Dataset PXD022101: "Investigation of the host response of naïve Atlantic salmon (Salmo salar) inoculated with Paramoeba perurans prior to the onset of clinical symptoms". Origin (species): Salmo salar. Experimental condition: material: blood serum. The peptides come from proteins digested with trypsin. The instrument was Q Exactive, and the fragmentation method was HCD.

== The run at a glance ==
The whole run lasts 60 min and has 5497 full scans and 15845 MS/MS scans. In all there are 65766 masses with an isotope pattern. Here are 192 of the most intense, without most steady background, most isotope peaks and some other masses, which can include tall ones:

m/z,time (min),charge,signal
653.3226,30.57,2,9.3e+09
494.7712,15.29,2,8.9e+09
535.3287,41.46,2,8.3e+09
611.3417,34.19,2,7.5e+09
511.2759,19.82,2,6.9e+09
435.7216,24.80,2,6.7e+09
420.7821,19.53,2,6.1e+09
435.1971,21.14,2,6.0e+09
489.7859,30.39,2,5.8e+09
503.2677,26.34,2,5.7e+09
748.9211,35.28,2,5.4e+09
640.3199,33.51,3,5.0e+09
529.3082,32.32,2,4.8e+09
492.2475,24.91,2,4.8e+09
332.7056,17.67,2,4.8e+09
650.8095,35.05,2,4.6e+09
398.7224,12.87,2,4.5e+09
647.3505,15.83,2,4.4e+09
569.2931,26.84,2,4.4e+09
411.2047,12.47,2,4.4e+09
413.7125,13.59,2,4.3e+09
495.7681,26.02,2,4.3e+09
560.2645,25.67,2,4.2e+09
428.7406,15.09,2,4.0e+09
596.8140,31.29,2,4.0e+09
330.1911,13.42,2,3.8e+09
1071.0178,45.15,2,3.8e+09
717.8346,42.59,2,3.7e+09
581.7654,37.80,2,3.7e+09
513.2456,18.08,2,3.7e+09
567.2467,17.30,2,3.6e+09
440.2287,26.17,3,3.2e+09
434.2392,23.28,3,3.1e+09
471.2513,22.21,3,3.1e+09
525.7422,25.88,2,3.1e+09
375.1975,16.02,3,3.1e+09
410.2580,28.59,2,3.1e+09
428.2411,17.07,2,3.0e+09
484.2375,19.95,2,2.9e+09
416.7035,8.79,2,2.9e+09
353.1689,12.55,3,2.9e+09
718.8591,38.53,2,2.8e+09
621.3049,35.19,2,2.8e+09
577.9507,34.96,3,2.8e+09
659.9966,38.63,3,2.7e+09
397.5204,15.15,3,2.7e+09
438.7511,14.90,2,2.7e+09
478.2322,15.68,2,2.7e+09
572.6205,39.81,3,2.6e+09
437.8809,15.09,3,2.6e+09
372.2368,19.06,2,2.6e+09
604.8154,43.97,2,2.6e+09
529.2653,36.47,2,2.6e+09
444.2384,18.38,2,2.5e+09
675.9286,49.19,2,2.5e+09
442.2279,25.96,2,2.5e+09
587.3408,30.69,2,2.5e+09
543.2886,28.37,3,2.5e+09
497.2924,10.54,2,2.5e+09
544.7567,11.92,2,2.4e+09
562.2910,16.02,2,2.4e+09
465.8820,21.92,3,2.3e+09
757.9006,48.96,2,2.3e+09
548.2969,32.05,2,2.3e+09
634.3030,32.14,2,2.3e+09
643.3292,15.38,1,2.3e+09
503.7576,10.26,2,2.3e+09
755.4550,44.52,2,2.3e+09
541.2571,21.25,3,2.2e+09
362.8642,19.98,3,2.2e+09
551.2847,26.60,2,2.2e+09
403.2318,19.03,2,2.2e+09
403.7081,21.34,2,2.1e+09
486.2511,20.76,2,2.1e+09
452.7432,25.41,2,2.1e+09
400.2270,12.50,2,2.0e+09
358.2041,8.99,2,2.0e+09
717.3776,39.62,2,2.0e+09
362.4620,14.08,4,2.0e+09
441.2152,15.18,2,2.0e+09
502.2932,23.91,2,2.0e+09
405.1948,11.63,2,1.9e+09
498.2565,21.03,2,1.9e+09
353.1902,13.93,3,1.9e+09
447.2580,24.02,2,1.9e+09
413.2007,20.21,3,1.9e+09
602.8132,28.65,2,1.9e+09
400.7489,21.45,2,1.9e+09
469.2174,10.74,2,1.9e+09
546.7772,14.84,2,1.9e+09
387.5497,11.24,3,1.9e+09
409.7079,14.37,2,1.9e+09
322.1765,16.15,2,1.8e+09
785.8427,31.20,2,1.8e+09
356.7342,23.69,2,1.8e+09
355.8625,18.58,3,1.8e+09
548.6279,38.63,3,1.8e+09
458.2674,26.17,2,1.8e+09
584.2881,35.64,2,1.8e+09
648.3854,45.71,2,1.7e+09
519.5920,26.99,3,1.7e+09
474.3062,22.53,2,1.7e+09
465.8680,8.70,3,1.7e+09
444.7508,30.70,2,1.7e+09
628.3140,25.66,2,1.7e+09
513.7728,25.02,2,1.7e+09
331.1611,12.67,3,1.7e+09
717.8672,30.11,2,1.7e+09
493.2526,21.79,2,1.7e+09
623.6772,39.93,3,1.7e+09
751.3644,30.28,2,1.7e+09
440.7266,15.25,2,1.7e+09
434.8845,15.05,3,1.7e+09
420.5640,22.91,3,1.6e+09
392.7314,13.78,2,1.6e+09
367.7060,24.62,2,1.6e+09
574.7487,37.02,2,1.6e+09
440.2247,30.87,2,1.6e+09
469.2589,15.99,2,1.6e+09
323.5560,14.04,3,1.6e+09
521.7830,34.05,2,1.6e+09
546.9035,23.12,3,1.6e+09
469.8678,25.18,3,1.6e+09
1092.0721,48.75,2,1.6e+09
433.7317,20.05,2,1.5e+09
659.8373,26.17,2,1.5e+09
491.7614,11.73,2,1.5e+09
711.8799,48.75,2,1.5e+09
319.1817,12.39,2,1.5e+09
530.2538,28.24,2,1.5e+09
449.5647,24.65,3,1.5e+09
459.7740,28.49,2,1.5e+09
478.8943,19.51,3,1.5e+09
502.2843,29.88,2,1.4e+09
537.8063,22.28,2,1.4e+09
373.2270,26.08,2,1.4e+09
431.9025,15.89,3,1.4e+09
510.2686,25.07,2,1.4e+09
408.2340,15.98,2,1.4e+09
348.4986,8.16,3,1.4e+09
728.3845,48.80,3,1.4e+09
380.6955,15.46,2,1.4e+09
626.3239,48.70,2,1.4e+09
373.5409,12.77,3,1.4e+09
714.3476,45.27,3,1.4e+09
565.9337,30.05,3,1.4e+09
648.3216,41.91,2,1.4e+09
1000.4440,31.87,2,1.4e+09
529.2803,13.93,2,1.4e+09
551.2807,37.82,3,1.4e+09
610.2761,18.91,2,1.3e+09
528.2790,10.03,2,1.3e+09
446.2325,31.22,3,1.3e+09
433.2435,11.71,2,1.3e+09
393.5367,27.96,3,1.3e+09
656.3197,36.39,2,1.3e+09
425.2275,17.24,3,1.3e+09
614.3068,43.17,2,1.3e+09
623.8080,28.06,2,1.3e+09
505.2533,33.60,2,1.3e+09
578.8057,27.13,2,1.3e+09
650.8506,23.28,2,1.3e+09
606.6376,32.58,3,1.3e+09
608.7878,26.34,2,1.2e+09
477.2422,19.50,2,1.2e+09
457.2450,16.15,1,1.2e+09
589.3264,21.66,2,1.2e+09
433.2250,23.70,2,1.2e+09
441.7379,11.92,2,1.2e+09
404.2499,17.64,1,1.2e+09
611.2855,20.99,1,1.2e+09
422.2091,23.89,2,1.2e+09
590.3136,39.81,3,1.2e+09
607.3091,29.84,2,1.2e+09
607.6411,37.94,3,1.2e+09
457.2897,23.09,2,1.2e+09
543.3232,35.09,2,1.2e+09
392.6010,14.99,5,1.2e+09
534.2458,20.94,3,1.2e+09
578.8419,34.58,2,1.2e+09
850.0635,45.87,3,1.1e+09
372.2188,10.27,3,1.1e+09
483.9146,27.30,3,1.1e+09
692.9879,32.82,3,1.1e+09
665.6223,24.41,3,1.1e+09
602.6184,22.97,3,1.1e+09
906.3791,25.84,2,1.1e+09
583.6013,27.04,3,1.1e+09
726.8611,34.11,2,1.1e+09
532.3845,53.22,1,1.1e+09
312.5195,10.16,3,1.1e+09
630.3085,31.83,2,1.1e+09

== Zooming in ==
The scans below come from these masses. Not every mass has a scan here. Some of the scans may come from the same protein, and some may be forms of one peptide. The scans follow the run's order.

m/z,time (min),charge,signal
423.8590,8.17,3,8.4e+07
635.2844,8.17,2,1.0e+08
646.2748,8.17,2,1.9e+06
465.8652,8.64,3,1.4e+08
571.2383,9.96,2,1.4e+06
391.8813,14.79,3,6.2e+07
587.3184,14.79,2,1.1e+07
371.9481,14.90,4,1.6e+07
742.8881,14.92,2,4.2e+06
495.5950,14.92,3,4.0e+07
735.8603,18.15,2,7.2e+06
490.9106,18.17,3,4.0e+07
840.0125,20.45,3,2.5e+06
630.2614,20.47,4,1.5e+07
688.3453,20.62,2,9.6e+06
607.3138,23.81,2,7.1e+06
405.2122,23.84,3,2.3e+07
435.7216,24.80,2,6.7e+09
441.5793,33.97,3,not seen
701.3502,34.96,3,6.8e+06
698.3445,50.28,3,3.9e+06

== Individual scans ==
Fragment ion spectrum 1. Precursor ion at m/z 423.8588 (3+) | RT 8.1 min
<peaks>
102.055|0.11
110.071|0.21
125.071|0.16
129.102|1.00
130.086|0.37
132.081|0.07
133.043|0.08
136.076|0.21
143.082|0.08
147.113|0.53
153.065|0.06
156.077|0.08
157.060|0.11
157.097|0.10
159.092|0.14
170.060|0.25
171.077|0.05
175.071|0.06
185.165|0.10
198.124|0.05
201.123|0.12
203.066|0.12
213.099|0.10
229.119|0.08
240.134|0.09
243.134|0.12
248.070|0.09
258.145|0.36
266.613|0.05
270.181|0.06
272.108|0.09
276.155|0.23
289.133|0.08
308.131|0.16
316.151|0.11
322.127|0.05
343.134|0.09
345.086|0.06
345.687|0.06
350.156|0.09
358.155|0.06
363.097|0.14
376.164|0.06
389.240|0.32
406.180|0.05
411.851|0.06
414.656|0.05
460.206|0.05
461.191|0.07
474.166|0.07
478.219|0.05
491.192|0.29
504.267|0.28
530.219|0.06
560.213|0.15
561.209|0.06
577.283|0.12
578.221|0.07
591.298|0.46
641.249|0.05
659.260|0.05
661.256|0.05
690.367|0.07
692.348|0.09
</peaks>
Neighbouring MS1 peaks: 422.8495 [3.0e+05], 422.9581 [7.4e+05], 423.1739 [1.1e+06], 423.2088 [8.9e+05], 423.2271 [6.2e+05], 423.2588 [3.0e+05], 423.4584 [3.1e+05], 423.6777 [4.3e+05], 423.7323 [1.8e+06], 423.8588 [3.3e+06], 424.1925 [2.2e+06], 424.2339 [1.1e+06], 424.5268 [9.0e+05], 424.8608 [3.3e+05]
Marked peaks: immonium E (102.055), y1-H2O (129.102), y1-NH3 (130.086), immonium C(cam) (133.043), y1 (147.113), int(SD-CO) (175.071), int(DL-CO) (201.123), int(SD) (203.066), int(DL) (229.119), int(LE) (243.134), int(C(+57.02)S) (248.070), y2-H2O (258.145), b2-NH3 (272.108), y2 (276.155), b2 (289.133), int(SDL) (316.151), int(C(+57.02)SD-H2O) (345.086), b3-H2O (358.155), int(C(+57.02)SD) (363.097), b3 (376.164), y3 (389.240), b4-NH3 (474.166), b4 (491.192), y4 (504.267), b5-H2O (560.213), b5 (578.221), y5 (591.298), b6-H2O (661.256), y6 (692.348)
Candidate: KC(+57.02)SDSTSDLEK (confidence 0.99)
From: Serotransferrin-1 (tf1, P80426) (or a close relative)

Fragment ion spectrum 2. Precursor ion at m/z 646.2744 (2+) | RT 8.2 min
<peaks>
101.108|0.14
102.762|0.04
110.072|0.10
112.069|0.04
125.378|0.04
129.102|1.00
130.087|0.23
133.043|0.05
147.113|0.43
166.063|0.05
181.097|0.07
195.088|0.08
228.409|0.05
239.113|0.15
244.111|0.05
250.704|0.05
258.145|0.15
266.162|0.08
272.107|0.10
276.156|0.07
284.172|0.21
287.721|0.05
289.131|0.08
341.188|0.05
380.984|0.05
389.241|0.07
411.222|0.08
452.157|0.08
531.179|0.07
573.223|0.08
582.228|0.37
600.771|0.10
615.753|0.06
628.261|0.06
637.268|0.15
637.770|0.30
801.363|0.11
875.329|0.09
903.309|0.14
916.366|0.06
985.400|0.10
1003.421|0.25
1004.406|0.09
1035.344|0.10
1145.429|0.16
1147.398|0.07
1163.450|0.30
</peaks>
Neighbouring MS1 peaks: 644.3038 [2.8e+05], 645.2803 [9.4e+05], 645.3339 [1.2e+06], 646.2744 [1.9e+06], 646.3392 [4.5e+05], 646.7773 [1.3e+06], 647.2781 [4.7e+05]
Against scan 1, the neutral mass is about 21.98 Da heavier. Shared peaks include that scan's b2, y1, y2 and y3.
Marked peaks: a1 (101.108), y1-H2O (129.102), y1-NH3 (130.087), immonium C(cam) (133.043), y1 (147.113), y2-H2O (258.145), b2-NH3 (272.107), y2 (276.156), b2 (289.131), y3 (389.241), b8^2 (452.157), b10^2 (573.223), y10^2 (582.228), p-H2O^2 (637.268), p-NH3^2 (637.770), y7 (801.363), b8 (903.309), y9-H2O (985.400), y9 (1003.421), b10 (1145.429), y10 (1163.450)
Candidate: KC(+57.02)SDSTSDLEK with a sodium ion in place of a proton (+21.982 Da); the site is not settled (confidence 0.90)
From: Serotransferrin-1 (tf1, P80426) (or a close relative)

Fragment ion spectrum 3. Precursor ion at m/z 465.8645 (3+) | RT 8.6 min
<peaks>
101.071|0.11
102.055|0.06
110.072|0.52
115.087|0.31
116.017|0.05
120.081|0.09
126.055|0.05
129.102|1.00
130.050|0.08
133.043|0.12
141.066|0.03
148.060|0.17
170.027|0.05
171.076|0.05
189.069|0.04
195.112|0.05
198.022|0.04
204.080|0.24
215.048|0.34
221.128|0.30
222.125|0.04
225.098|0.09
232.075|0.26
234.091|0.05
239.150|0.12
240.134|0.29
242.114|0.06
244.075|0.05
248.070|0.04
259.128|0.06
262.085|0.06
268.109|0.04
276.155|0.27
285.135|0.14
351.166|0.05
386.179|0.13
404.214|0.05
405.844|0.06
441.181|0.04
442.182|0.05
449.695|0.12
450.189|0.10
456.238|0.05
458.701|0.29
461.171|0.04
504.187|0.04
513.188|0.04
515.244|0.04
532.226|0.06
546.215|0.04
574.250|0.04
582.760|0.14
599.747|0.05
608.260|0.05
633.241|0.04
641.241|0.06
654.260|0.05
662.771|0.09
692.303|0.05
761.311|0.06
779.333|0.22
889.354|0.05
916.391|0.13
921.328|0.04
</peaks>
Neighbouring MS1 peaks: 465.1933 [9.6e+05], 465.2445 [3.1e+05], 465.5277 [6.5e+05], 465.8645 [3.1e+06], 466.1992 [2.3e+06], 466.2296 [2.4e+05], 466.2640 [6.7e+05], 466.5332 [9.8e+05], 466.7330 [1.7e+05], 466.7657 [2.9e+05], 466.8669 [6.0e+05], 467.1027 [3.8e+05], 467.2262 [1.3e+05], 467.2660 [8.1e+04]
Marked peaks: immonium Q (101.071), immonium E (102.055), immonium H (110.072), immonium F (120.081), y1-H2O (130.050), immonium C(cam) (133.043), y1 (148.060), a2 (204.080), int(HS) (225.098), b2 (232.075), int(C(+57.02)T-CO) (234.091), int(C(+57.02)T-H2O) (244.075), int(SC(+57.02)) (248.070), y2-NH3 (259.128), int(C(+57.02)T) (262.085), y2 (276.155), int(FH) (285.135), int(TFH) (386.179), y3 (404.214), y10^3 (442.182), y7-H2O^2 (449.695), y7-NH3^2 (450.189), y7^2 (458.701), int(SC(+57.02)QQ) (504.187), int(HSC(+57.02)Q) (513.188), y4-NH3 (515.244), int(C(+57.02)TFH) (546.215), y9-NH3^2 (574.250), y9^2 (582.760), y10-NH3^2 (654.260), y10^2 (662.771), y5 (692.303), y6 (779.333), y7 (916.391)
Candidate: AC(+57.02)TFHSC(+57.02)QQKE (confidence 0.99)
From: Serotransferrin-1 (tf1, P80426) (or a close relative)

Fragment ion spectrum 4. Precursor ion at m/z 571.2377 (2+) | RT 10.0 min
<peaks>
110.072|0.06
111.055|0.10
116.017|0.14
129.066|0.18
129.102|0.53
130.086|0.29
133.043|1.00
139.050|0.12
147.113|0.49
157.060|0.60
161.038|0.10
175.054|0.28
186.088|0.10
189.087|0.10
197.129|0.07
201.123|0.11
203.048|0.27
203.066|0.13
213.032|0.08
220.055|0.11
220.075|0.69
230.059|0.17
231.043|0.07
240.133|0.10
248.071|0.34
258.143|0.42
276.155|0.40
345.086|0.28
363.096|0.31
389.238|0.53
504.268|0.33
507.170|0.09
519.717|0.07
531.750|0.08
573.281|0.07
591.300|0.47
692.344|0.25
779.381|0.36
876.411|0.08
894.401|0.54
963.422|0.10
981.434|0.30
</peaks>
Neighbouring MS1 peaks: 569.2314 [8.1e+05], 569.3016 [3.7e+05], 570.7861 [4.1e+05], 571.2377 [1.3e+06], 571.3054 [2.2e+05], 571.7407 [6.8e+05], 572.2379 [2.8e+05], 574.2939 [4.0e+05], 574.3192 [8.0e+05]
Relative to scan 1, this peptide measures about 128.09 Da lighter. The peaks in common include scan 1's y1, y2, y3, y4, y5 and y6. Moved by the same mass: scan 1's b3 to 248.071 (b2 here), b4 to 363.096 (b3 here).
Marked peaks: y1-H2O (129.102), y1-NH3 (130.086), a1 (133.043), y1 (147.113), int(ST) (189.087), int(SD) (203.066), a2 (220.075), b2-H2O (230.059), b2 (248.071), y2-H2O (258.143), y2 (276.155), b3-H2O (345.086), b3 (363.096), y3 (389.238), y4 (504.268), y5-H2O (573.281), y5 (591.300), y6 (692.344), y7 (779.381), y8-H2O (876.411), y8 (894.401), y9-H2O (963.422), y9 (981.434)
Candidate: C(+57.02)SDSTSDLEK (confidence 0.99)
From: Serotransferrin-1 (tf1, P80426) (or a close relative)

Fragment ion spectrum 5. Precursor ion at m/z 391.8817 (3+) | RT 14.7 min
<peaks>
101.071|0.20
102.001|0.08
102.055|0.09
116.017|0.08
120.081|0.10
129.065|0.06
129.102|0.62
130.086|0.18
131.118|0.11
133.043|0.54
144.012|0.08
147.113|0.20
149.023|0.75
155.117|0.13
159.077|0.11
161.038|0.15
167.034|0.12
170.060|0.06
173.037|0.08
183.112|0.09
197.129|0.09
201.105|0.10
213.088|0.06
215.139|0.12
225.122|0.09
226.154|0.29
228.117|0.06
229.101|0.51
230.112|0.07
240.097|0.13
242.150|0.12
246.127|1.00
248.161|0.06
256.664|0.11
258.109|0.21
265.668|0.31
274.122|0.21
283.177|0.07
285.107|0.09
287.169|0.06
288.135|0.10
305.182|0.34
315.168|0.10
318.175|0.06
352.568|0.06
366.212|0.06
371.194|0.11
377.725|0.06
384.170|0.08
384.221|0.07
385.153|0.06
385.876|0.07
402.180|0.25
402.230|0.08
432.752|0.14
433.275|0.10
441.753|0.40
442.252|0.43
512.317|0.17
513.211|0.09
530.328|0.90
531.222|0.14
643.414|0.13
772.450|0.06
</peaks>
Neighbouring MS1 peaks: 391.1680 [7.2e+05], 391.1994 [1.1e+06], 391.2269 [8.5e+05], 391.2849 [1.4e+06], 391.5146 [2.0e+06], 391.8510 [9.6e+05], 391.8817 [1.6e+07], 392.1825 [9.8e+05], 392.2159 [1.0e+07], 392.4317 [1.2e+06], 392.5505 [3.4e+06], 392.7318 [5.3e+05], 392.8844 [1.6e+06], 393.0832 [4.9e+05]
Marked peaks: immonium Q (101.071), immonium E (102.055), y1-H2O (129.102), y1-NH3 (130.086), a1 (133.043), y1 (147.113), int(GT) (159.077), int(PK) (226.154), int(QE-CO) (230.112), int(QE-H2O) (240.097), int(LQ) (242.150), a2 (246.127), y2 (248.161), y5-H2O^2 (256.664), int(QE) (258.109), y5^2 (265.668), b2 (274.122), int(PKG) (283.177), y3-H2O (287.169), y3 (305.182), int(LQE) (371.194), y7-H2O^2 (377.725), b3-H2O (384.170), int(PKGT) (384.221), b3-NH3 (385.153), p-H2O^3 (385.876), b3 (402.180), y4 (433.275), y8-H2O^2 (441.753), y8-NH3^2 (442.252), y5-H2O (512.317), b4-H2O (513.211), y5 (530.328), b4 (531.222), y6 (643.414), y7 (772.450)
Candidate: C(+57.02)LQEIPKGTK (confidence 0.99)
From: Serotransferrin-1 (tf1, P80426) (or a close relative)

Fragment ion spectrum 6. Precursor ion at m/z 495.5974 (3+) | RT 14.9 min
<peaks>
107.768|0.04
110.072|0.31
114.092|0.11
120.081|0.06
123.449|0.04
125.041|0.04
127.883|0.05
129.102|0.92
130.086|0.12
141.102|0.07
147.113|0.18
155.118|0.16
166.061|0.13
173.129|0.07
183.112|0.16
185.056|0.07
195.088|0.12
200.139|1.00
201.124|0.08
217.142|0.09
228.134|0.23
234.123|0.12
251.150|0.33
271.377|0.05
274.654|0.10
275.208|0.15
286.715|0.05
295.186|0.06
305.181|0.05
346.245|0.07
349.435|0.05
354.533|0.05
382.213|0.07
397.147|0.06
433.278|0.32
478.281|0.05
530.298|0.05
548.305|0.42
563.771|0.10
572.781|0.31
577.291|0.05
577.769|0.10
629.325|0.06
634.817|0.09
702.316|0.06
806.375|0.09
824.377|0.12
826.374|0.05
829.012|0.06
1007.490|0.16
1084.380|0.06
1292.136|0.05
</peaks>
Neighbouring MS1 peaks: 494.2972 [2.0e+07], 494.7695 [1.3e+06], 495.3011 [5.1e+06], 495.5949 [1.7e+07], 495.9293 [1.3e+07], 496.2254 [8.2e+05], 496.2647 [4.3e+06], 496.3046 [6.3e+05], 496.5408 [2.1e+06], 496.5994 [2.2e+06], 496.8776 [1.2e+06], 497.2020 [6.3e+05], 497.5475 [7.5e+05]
Marked peaks: immonium H (110.072), y1-H2O (129.102), y1-NH3 (130.086), y1 (147.113), int(SL-CO) (173.129), int(SL-H2O) (183.112), int(HG) (195.088), a2 (200.139), int(SL) (201.124), y4^2 (217.142), b2 (228.134), int(IH) (251.150), y5^2 (274.654), y2 (275.208), y3 (346.245), int(HGSD) (397.147), y4 (433.278), b4 (478.281), y5-H2O (530.298), y5 (548.305), y11-H2O^2 (563.771), y11^2 (572.781), y12^2 (629.325), b8-H2O (806.375), b8 (824.377), y10 (1007.490)
Candidate: NIIHGSDSLDSAKK (confidence 0.90)
From: Nucleoside diphosphate kinase (nme1, B5DGC6)

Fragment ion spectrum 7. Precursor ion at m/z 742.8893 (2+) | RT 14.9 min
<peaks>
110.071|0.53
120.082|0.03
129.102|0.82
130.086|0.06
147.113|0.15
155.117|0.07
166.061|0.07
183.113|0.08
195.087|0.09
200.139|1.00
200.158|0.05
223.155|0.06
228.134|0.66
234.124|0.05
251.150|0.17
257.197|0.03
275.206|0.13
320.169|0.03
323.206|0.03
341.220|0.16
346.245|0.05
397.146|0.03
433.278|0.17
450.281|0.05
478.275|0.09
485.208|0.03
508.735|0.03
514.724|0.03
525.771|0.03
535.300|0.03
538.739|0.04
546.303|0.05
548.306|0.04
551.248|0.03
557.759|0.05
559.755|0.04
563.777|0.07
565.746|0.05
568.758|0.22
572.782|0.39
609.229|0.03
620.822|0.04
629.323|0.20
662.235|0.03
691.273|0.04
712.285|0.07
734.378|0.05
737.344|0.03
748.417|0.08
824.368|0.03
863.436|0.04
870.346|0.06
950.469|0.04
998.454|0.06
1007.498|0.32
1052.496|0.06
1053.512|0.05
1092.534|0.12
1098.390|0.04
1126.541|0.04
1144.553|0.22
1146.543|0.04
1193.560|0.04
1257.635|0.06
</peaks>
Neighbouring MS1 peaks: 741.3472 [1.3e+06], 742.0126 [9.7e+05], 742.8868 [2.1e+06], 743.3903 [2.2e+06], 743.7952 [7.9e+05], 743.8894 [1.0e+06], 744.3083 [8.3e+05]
The same neutral mass as scan 6, in a different charge state and at about the same time. Recurring here: scan 6's y1, y2, y3, y4, y5, y10, y11^2 and y12^2.
Marked peaks: immonium H (110.071), y1-H2O (129.102), y1-NH3 (130.086), y1 (147.113), int(HG) (195.087), a2 (200.139), int(IH-CO) (223.155), b2 (228.134), int(IH) (251.150), y2-H2O (257.197), y2 (275.206), b3-H2O (323.206), b3 (341.220), y3 (346.245), int(HGSD) (397.146), y4 (433.278), a4 (450.281), b4 (478.275), b5 (535.300), y5 (548.306), y11-H2O^2 (563.777), y11^2 (572.782), y12^2 (629.323), p-NH3^2 (734.378), b7 (737.344), y7 (748.417), y8 (863.436), y9 (950.469), y10 (1007.498), b10 (1052.496), y11-H2O (1126.541), y11 (1144.553), y12 (1257.635)
Candidate: NIIHGSDSLDSAKK (confidence 0.99)
From: Nucleoside diphosphate kinase (nme1, B5DGC6)

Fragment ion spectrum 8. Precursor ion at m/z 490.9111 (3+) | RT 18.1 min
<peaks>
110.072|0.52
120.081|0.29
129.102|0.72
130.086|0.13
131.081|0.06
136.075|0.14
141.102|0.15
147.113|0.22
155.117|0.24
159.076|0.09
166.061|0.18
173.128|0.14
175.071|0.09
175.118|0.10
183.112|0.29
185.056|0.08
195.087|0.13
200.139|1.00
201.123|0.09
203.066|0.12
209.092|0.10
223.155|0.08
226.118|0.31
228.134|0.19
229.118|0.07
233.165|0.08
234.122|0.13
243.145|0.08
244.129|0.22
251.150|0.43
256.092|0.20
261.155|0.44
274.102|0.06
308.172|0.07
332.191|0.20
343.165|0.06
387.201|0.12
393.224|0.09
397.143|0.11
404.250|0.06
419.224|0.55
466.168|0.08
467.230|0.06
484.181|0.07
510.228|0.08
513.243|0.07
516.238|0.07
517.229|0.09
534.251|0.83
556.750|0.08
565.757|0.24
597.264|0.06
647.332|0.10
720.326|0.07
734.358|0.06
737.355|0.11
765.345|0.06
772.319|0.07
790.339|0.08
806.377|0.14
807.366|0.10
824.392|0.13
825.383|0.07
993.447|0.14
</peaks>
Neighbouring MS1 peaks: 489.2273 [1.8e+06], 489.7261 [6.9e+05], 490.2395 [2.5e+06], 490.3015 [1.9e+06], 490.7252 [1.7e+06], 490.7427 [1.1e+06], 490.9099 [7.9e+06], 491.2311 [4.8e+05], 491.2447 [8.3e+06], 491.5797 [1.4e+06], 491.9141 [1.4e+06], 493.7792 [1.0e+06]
Marked peaks: immonium H (110.072), y1-H2O (129.102), y1-NH3 (130.086), y2^2 (131.081), y1 (147.113), int(SA) (159.076), int(SL-CO) (173.128), int(SD-CO) (175.071), int(SL-H2O) (183.112), int(SD-H2O) (185.056), int(HG) (195.087), a2 (200.139), int(SL) (201.123), int(SD) (203.066), int(IH-CO) (223.155), b2 (228.134), int(LD) (229.118), y2-H2O (243.145), y2-NH3 (244.129), int(IH) (251.150), int(DSA-H2O) (256.092), y2 (261.155), int(DSA) (274.102), int(IHG) (308.172), y3 (332.191), int(HGSD) (397.143), y4 (419.224), y5-H2O (516.238), y5-NH3 (517.229), y5 (534.251), y11-H2O^2 (556.750), y11^2 (565.757), y6 (647.332), b7-NH3 (720.326), b7 (737.355), b8-H2O (806.377), b8-NH3 (807.366), b8 (824.392), y10 (993.447)
Candidate: NIIHGSDSLDSANK (confidence 0.99)
From: Nucleoside diphosphate kinase (NDKA, B5XCJ8)

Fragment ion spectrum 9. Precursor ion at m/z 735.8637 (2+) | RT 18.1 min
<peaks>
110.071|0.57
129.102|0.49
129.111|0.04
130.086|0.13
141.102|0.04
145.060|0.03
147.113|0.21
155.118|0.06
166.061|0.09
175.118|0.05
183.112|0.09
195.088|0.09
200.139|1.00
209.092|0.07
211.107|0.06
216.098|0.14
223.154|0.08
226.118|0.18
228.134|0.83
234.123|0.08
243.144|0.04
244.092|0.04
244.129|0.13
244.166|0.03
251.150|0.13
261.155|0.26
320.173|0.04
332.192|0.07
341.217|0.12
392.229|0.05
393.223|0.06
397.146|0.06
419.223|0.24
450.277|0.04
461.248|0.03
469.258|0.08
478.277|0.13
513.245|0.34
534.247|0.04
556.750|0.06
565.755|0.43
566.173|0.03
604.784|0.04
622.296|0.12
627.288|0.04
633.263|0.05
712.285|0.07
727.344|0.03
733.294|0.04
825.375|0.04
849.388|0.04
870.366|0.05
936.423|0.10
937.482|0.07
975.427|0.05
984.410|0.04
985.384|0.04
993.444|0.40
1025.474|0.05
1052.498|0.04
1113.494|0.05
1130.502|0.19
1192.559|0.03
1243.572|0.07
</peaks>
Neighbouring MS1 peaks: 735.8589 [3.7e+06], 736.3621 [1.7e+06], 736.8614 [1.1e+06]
Same neutral mass as scan 8, in a different charge state and at about the same time. Shared peaks include scan 8's b2, y1, y2, y3, y4, y5, y10 and y11^2.
Marked peaks: immonium H (110.071), y1-H2O (129.102), y1-NH3 (130.086), int(GS) (145.060), y1 (147.113), int(HG) (195.088), a2 (200.139), b2-NH3 (211.107), int(IH-CO) (223.154), b2 (228.134), y2-H2O (243.144), y2-NH3 (244.129), int(IH) (251.150), y2 (261.155), y3 (332.192), b3 (341.217), int(HGSD) (397.146), y4 (419.223), b4-NH3 (461.248), b4 (478.277), y5 (534.247), y11-H2O^2 (556.750), y11^2 (565.755), y12^2 (622.296), p-NH3^2 (727.344), y8 (849.388), y9 (936.423), y10-H2O (975.427), y10 (993.444), b10 (1052.498), y11 (1130.502), b12-H2O (1192.559)
Candidate: NIIHGSDSLDSANK (confidence 0.99)
From: Nucleoside diphosphate kinase (NDKA, B5XCJ8)

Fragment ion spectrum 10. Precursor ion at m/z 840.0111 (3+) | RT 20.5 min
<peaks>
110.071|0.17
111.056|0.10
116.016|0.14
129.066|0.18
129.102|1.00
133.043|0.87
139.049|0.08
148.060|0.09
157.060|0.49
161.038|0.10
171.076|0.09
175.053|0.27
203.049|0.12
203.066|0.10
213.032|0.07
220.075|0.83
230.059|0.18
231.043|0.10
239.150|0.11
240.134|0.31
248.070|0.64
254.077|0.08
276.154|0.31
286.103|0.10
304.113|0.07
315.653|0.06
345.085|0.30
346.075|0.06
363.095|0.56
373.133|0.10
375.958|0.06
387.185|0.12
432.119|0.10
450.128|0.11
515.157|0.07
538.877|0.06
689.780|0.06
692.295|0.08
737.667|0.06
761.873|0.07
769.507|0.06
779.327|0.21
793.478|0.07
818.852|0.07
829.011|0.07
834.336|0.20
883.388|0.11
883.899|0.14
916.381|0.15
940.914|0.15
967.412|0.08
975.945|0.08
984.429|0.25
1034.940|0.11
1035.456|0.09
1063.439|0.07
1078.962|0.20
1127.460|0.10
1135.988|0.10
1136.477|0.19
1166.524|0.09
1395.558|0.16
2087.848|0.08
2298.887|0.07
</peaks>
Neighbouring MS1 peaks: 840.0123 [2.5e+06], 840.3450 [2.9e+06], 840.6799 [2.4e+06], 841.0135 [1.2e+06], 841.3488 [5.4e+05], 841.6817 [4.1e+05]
Compared with scan 3, this peptide measures about 1122.44 Da heavier. The peaks in common include scan 3's y1, y2, y5, y6 and y7.
Marked peaks: immonium H (110.071), a1 (133.043), y1 (148.060), int(SD) (203.066), a2 (220.075), b2-H2O (230.059), b2 (248.070), y2 (276.154), int(DST-H2O) (286.103), int(DST) (304.113), b3-H2O (345.085), b3 (363.095), y3-NH3 (387.185), b4-H2O (432.119), b4 (450.128), y11-NH3^2 (689.780), y5 (692.295), y6 (779.327), p-NH3^3 (834.336), y14^2 (883.388), y7 (916.381), y15^2 (940.914), y16^2 (984.429), y17^2 (1034.940), y19-NH3^2 (1127.460), y19^2 (1135.988), y11 (1395.558)
Candidate: C(+57.02)SDSTSDLEKAC(+57.02)TFHSC(+57.02)QQKE (confidence 0.99)
From: Serotransferrin-1 (tf1, P80426) (or a close relative)

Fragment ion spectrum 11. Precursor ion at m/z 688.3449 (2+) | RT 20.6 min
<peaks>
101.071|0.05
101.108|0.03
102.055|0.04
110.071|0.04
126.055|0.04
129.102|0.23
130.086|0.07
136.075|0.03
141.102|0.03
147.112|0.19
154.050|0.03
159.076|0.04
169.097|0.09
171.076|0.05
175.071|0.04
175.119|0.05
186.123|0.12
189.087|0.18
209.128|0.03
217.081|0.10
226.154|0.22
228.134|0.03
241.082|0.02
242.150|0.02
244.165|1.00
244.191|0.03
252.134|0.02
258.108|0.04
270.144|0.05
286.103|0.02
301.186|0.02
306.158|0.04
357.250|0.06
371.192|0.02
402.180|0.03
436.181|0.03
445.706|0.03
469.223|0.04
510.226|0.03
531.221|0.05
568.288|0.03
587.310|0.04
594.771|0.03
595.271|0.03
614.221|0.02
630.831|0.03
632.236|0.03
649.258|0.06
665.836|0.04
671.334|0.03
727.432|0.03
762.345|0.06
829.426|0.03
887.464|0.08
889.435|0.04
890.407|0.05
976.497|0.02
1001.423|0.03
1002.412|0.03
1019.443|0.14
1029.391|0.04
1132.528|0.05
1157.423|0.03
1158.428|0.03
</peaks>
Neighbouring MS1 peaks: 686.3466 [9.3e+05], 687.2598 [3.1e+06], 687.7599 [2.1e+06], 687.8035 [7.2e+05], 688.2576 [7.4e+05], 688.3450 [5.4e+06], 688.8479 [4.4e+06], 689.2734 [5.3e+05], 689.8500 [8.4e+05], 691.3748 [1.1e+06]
Marked peaks: immonium Q (101.071), immonium K (101.108), immonium E (102.055), y1-H2O (129.102), y1-NH3 (130.086), y1 (147.112), int(ST-H2O) (171.076), a2 (175.071), int(ST) (189.087), y2-H2O (226.154), int(LQ) (242.150), y2 (244.165), int(QE) (258.108), b3-H2O (286.103), y3 (357.250), int(LQE) (371.192), int(C(+57.02)LQ) (402.180), b7^2 (445.706), b8^2 (510.226), int(C(+57.02)LQE) (531.221), y9^2 (587.310), y10^2 (630.831), b5-NH3 (632.236), b5 (649.258), y6 (727.432), b6 (762.345), y7 (887.464), b7 (890.407), b8-H2O (1001.423), b8-NH3 (1002.412), b8 (1019.443), b9 (1132.528)
Candidate: DSTK(+57.02)C(+57.02)LQEIPK (confidence 0.75); else anything else (confidence 0.25)
From: Serotransferrin-1 (tf1, P80426) (or a close relative), if the peptide is right

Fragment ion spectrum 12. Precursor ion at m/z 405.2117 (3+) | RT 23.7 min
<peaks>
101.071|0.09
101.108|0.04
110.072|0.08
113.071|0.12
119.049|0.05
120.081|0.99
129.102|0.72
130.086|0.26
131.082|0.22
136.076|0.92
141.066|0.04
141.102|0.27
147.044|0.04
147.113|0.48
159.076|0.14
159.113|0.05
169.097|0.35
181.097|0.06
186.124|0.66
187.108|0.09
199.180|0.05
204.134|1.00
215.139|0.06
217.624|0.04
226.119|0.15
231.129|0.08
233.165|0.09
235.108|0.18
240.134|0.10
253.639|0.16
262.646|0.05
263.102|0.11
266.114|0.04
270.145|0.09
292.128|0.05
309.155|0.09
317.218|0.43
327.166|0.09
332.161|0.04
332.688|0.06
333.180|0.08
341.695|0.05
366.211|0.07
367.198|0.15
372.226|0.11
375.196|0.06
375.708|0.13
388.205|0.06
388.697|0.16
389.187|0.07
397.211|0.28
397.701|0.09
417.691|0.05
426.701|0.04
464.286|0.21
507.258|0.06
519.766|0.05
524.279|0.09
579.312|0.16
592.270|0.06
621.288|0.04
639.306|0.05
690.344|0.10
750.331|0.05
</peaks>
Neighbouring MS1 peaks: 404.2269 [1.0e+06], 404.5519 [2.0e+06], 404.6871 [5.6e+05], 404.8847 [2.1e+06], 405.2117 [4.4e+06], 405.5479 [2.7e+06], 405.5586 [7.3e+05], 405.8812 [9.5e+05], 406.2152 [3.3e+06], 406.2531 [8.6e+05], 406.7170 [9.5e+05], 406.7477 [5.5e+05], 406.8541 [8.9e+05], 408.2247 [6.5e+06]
Marked peaks: immonium Q (101.071), immonium K (101.108), immonium F (120.081), y1-H2O (129.102), y1-NH3 (130.086), a2 (131.082), immonium Y (136.076), b2-H2O (141.066), y1 (147.113), b2 (159.076), y3^2 (159.113), y2-H2O (186.124), y2-NH3 (187.108), y2 (204.134), int(DF-CO) (235.108), int(DF) (263.102), int(YQ) (292.128), b5-H2O^2 (309.155), y3 (317.218), b3-NH3 (327.166), y4 (464.286), b4 (507.258), y8-NH3^2 (519.766), y5 (579.312), int(K(+57.02)YQD) (592.270), y6-NH3 (690.344)
Candidate: GTK(+57.02)YQDFLGK (confidence 0.70); else anything else (confidence 0.30)
From: Serotransferrin-1 (tf1, P80426) (or a close relative), if the peptide is right

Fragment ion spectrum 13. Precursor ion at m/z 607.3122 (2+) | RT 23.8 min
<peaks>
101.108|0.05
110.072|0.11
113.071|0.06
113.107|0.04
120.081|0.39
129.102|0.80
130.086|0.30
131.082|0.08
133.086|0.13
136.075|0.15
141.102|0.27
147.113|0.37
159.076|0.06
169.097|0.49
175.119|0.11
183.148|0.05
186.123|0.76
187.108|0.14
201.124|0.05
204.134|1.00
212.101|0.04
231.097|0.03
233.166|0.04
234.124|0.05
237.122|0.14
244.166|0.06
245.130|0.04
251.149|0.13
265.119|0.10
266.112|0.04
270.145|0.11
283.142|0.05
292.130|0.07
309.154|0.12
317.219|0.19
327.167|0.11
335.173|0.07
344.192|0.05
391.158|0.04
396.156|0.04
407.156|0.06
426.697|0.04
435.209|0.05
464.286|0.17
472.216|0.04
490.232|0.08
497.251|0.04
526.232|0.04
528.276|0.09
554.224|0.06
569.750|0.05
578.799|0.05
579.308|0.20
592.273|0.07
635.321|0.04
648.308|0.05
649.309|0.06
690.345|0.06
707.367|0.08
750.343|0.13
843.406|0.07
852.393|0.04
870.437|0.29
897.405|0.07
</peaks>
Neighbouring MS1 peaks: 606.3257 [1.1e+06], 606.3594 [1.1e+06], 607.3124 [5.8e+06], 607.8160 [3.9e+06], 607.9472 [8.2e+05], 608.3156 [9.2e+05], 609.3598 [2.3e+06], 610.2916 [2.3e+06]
Marked peaks: immonium K (101.108), immonium F (120.081), y1-H2O (129.102), y1-NH3 (130.086), a2 (131.082), immonium Y (136.075), y1 (147.113), b2 (159.076), y2-H2O (186.123), y2-NH3 (187.108), y2 (204.134), int(YQ) (292.130), b5-H2O^2 (309.154), y3 (317.219), b3-NH3 (327.167), b3 (344.192), int(QDF) (391.158), int(YQD) (407.156), y4 (464.286), b4-NH3 (490.232), y8^2 (528.276), int(YQDF) (554.224), y9^2 (578.799), y5 (579.308), int(K(+57.02)YQD) (592.273), b5 (635.321), y6-NH3 (690.345), y6 (707.367), b6 (750.343), y7 (870.437), b7 (897.405)
Candidate: GTK(+57.02)YQDFLGK (confidence 0.90)
From: Serotransferrin-1 (tf1, P80426) (or a close relative)

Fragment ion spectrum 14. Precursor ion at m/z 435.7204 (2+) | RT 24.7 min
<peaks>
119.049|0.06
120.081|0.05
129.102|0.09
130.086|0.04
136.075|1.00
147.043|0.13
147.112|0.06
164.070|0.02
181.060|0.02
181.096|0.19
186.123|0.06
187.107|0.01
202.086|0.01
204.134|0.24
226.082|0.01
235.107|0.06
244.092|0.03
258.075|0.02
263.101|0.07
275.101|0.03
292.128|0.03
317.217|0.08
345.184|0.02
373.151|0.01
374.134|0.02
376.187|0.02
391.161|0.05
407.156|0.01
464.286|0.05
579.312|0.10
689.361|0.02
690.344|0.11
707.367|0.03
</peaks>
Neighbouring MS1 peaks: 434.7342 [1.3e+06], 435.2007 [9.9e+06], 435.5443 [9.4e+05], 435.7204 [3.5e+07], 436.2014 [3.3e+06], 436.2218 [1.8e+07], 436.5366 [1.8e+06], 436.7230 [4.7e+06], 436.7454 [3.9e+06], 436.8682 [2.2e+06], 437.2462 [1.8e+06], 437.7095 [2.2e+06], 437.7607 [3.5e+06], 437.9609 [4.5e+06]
Against scan 13, this peptide measures about 343.18 Da lighter. The peaks in common include scan 13's y1, y2, y3, y4, y5 and y6. Moved by the same mass: scan 13's b6 to 407.156 (b3 here).
Marked peaks: immonium F (120.081), y1-H2O (129.102), y1-NH3 (130.086), immonium Y (136.075), y1 (147.112), y2-H2O (186.123), y2-NH3 (187.107), y2 (204.134), int(DF-CO) (235.107), int(QD) (244.092), int(DF) (263.101), b2-NH3 (275.101), b2 (292.128), y3 (317.217), y6-H2O^2 (345.184), int(DFL) (376.187), int(QDF) (391.161), b3 (407.156), y4 (464.286), y5 (579.312), y6-H2O (689.361), y6-NH3 (690.344), y6 (707.367)
Candidate: YQDFLGK (confidence 0.99)
From: Serotransferrin-1 (tf1, P80426) (or a close relative)

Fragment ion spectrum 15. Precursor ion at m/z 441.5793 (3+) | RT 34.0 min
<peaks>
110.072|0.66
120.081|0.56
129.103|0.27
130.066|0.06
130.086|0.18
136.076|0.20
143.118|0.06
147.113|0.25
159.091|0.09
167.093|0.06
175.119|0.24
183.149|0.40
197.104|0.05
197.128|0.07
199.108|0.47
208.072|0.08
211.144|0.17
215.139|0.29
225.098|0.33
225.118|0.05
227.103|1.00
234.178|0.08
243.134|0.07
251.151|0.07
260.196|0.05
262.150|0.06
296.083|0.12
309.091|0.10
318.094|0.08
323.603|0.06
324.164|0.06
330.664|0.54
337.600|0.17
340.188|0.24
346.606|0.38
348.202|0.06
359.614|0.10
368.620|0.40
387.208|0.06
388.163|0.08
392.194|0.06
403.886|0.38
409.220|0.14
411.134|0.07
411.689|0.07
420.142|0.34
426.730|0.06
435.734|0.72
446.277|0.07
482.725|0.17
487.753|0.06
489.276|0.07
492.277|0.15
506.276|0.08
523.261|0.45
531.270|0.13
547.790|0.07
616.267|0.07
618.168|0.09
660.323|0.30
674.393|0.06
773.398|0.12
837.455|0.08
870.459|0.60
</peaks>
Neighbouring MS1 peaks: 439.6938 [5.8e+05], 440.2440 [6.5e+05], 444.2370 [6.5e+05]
Marked peaks: immonium H (110.072), immonium F (120.081), y1 (175.119), a2 (183.149), int(PE-CO) (199.108), b2 (211.144), int(EI-CO) (215.139), int(PE) (227.103), int(EI) (243.134), int(IH) (251.151), y2 (262.150), y5^2 (330.664), b3 (340.188), int(PIH) (348.202), y6^2 (387.208), y3-NH3 (392.194), y10^3 (403.886), y3 (409.220), y7-H2O^2 (426.730), y7^2 (435.734), y8^2 (492.277), y4 (523.261), y9-H2O^2 (547.790), y5 (660.323), y6 (773.398), y7 (870.459)
Candidate: LPEIPIHNFSR (confidence 0.99)
From: Filamin-A isoform X1 (LOC100380643, A0A1S3LGS3)

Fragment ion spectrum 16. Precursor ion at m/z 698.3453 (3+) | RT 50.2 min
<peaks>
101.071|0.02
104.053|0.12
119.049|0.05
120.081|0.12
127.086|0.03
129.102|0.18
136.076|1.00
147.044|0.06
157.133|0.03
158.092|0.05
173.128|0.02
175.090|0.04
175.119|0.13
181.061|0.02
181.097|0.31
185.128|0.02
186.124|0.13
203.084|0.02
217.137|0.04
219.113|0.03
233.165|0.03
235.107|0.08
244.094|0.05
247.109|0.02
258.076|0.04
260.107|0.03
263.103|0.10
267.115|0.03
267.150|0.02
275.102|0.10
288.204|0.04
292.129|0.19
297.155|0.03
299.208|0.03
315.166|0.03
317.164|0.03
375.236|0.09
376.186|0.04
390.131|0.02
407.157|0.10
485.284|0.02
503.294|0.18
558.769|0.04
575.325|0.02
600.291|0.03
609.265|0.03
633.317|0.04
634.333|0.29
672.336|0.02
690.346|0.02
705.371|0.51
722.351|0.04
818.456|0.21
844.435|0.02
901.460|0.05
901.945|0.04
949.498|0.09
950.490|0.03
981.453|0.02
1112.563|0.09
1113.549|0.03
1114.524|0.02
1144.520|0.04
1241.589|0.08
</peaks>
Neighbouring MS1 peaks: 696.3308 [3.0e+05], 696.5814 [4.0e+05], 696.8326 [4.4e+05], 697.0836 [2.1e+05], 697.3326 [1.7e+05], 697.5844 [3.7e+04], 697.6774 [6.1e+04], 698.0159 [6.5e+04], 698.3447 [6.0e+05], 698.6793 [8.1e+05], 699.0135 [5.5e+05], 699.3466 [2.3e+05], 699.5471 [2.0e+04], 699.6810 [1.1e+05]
Marked peaks: immonium Q (101.071), immonium M (104.053), immonium F (120.081), immonium Y (136.076), int(IA-CO) (157.133), y1-NH3 (158.092), int(AM-CO) (175.090), y1 (175.119), int(IA) (185.128), int(GK) (186.124), int(AM) (203.084), int(DF-CO) (235.107), int(QD) (244.094), int(MQ) (260.107), int(DF) (263.103), b2-NH3 (275.102), y2 (288.204), b2 (292.129), int(GKE-H2O) (297.155), int(LGK) (299.208), int(GKE) (315.166), y3 (375.236), int(DFL) (376.186), b3-NH3 (390.131), b3 (407.157), y4-H2O (485.284), y4 (503.294), y5 (634.333), y6 (705.371), y7 (818.456), y15^2 (901.460), y8 (949.498), b8 (981.453), y9 (1112.563), b9 (1144.520), y10 (1241.589)
Candidate: YQDFLGKEYMIAMQSLR (confidence 0.99)
From: Serotransferrin-1 (tf1, P80426) (or a close relative)

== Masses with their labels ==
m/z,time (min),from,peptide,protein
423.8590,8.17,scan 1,KC(+57.02)SDSTSDLEK,tf1 (or a close relative)
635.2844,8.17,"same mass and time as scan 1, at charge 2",KC(+57.02)SDSTSDLEK,tf1 (or a close relative)
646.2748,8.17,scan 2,KC(+57.02)SDSTSDLEK + a sodium ion in place of a proton (+21.982 Da) (site open),tf1 (or a close relative)
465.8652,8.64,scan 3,AC(+57.02)TFHSC(+57.02)QQKE,tf1 (or a close relative)
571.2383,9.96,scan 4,C(+57.02)SDSTSDLEK,tf1 (or a close relative)
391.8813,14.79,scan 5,C(+57.02)LQEIPKGTK,tf1 (or a close relative)
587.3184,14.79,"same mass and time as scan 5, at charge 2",C(+57.02)LQEIPKGTK,tf1 (or a close relative)
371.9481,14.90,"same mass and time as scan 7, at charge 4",NIIHGSDSLDSAKK,nme1
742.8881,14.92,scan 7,NIIHGSDSLDSAKK,nme1
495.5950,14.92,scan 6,NIIHGSDSLDSAKK,nme1
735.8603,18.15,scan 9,NIIHGSDSLDSANK,NDKA
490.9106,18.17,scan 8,NIIHGSDSLDSANK,NDKA
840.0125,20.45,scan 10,C(+57.02)SDSTSDLEKAC(+57.02)TFHSC(+57.02)QQKE,tf1 (or a close relative)
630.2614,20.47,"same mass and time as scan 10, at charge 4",C(+57.02)SDSTSDLEKAC(+57.02)TFHSC(+57.02)QQKE,tf1 (or a close relative)
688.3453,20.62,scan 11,DSTK(+57.02)C(+57.02)LQEIPK (uncertain),"tf1 (or a close relative), if the peptide is right"
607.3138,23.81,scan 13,GTK(+57.02)YQDFLGK,tf1 (or a close relative)
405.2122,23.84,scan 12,GTK(+57.02)YQDFLGK (uncertain),"tf1 (or a close relative), if the peptide is right"
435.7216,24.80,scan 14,YQDFLGK,tf1 (or a close relative)
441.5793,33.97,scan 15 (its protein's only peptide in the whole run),LPEIPIHNFSR,Filamin-A isoform X1 (A0A1S3LGS3) (rests on one peptide)
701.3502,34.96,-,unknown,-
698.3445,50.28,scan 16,YQDFLGKEYMIAMQSLR,tf1 (or a close relative)

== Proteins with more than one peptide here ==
- Scans 1, 2, 3, 4, 5, 10, 13, 14 and 16: 8 peptides of Serotransferrin-1 (tf1, P80426). These scans cover residues 642-690 of its 690 residues. Each could also come from a close relative. Scans 11 and 12 may belong here too.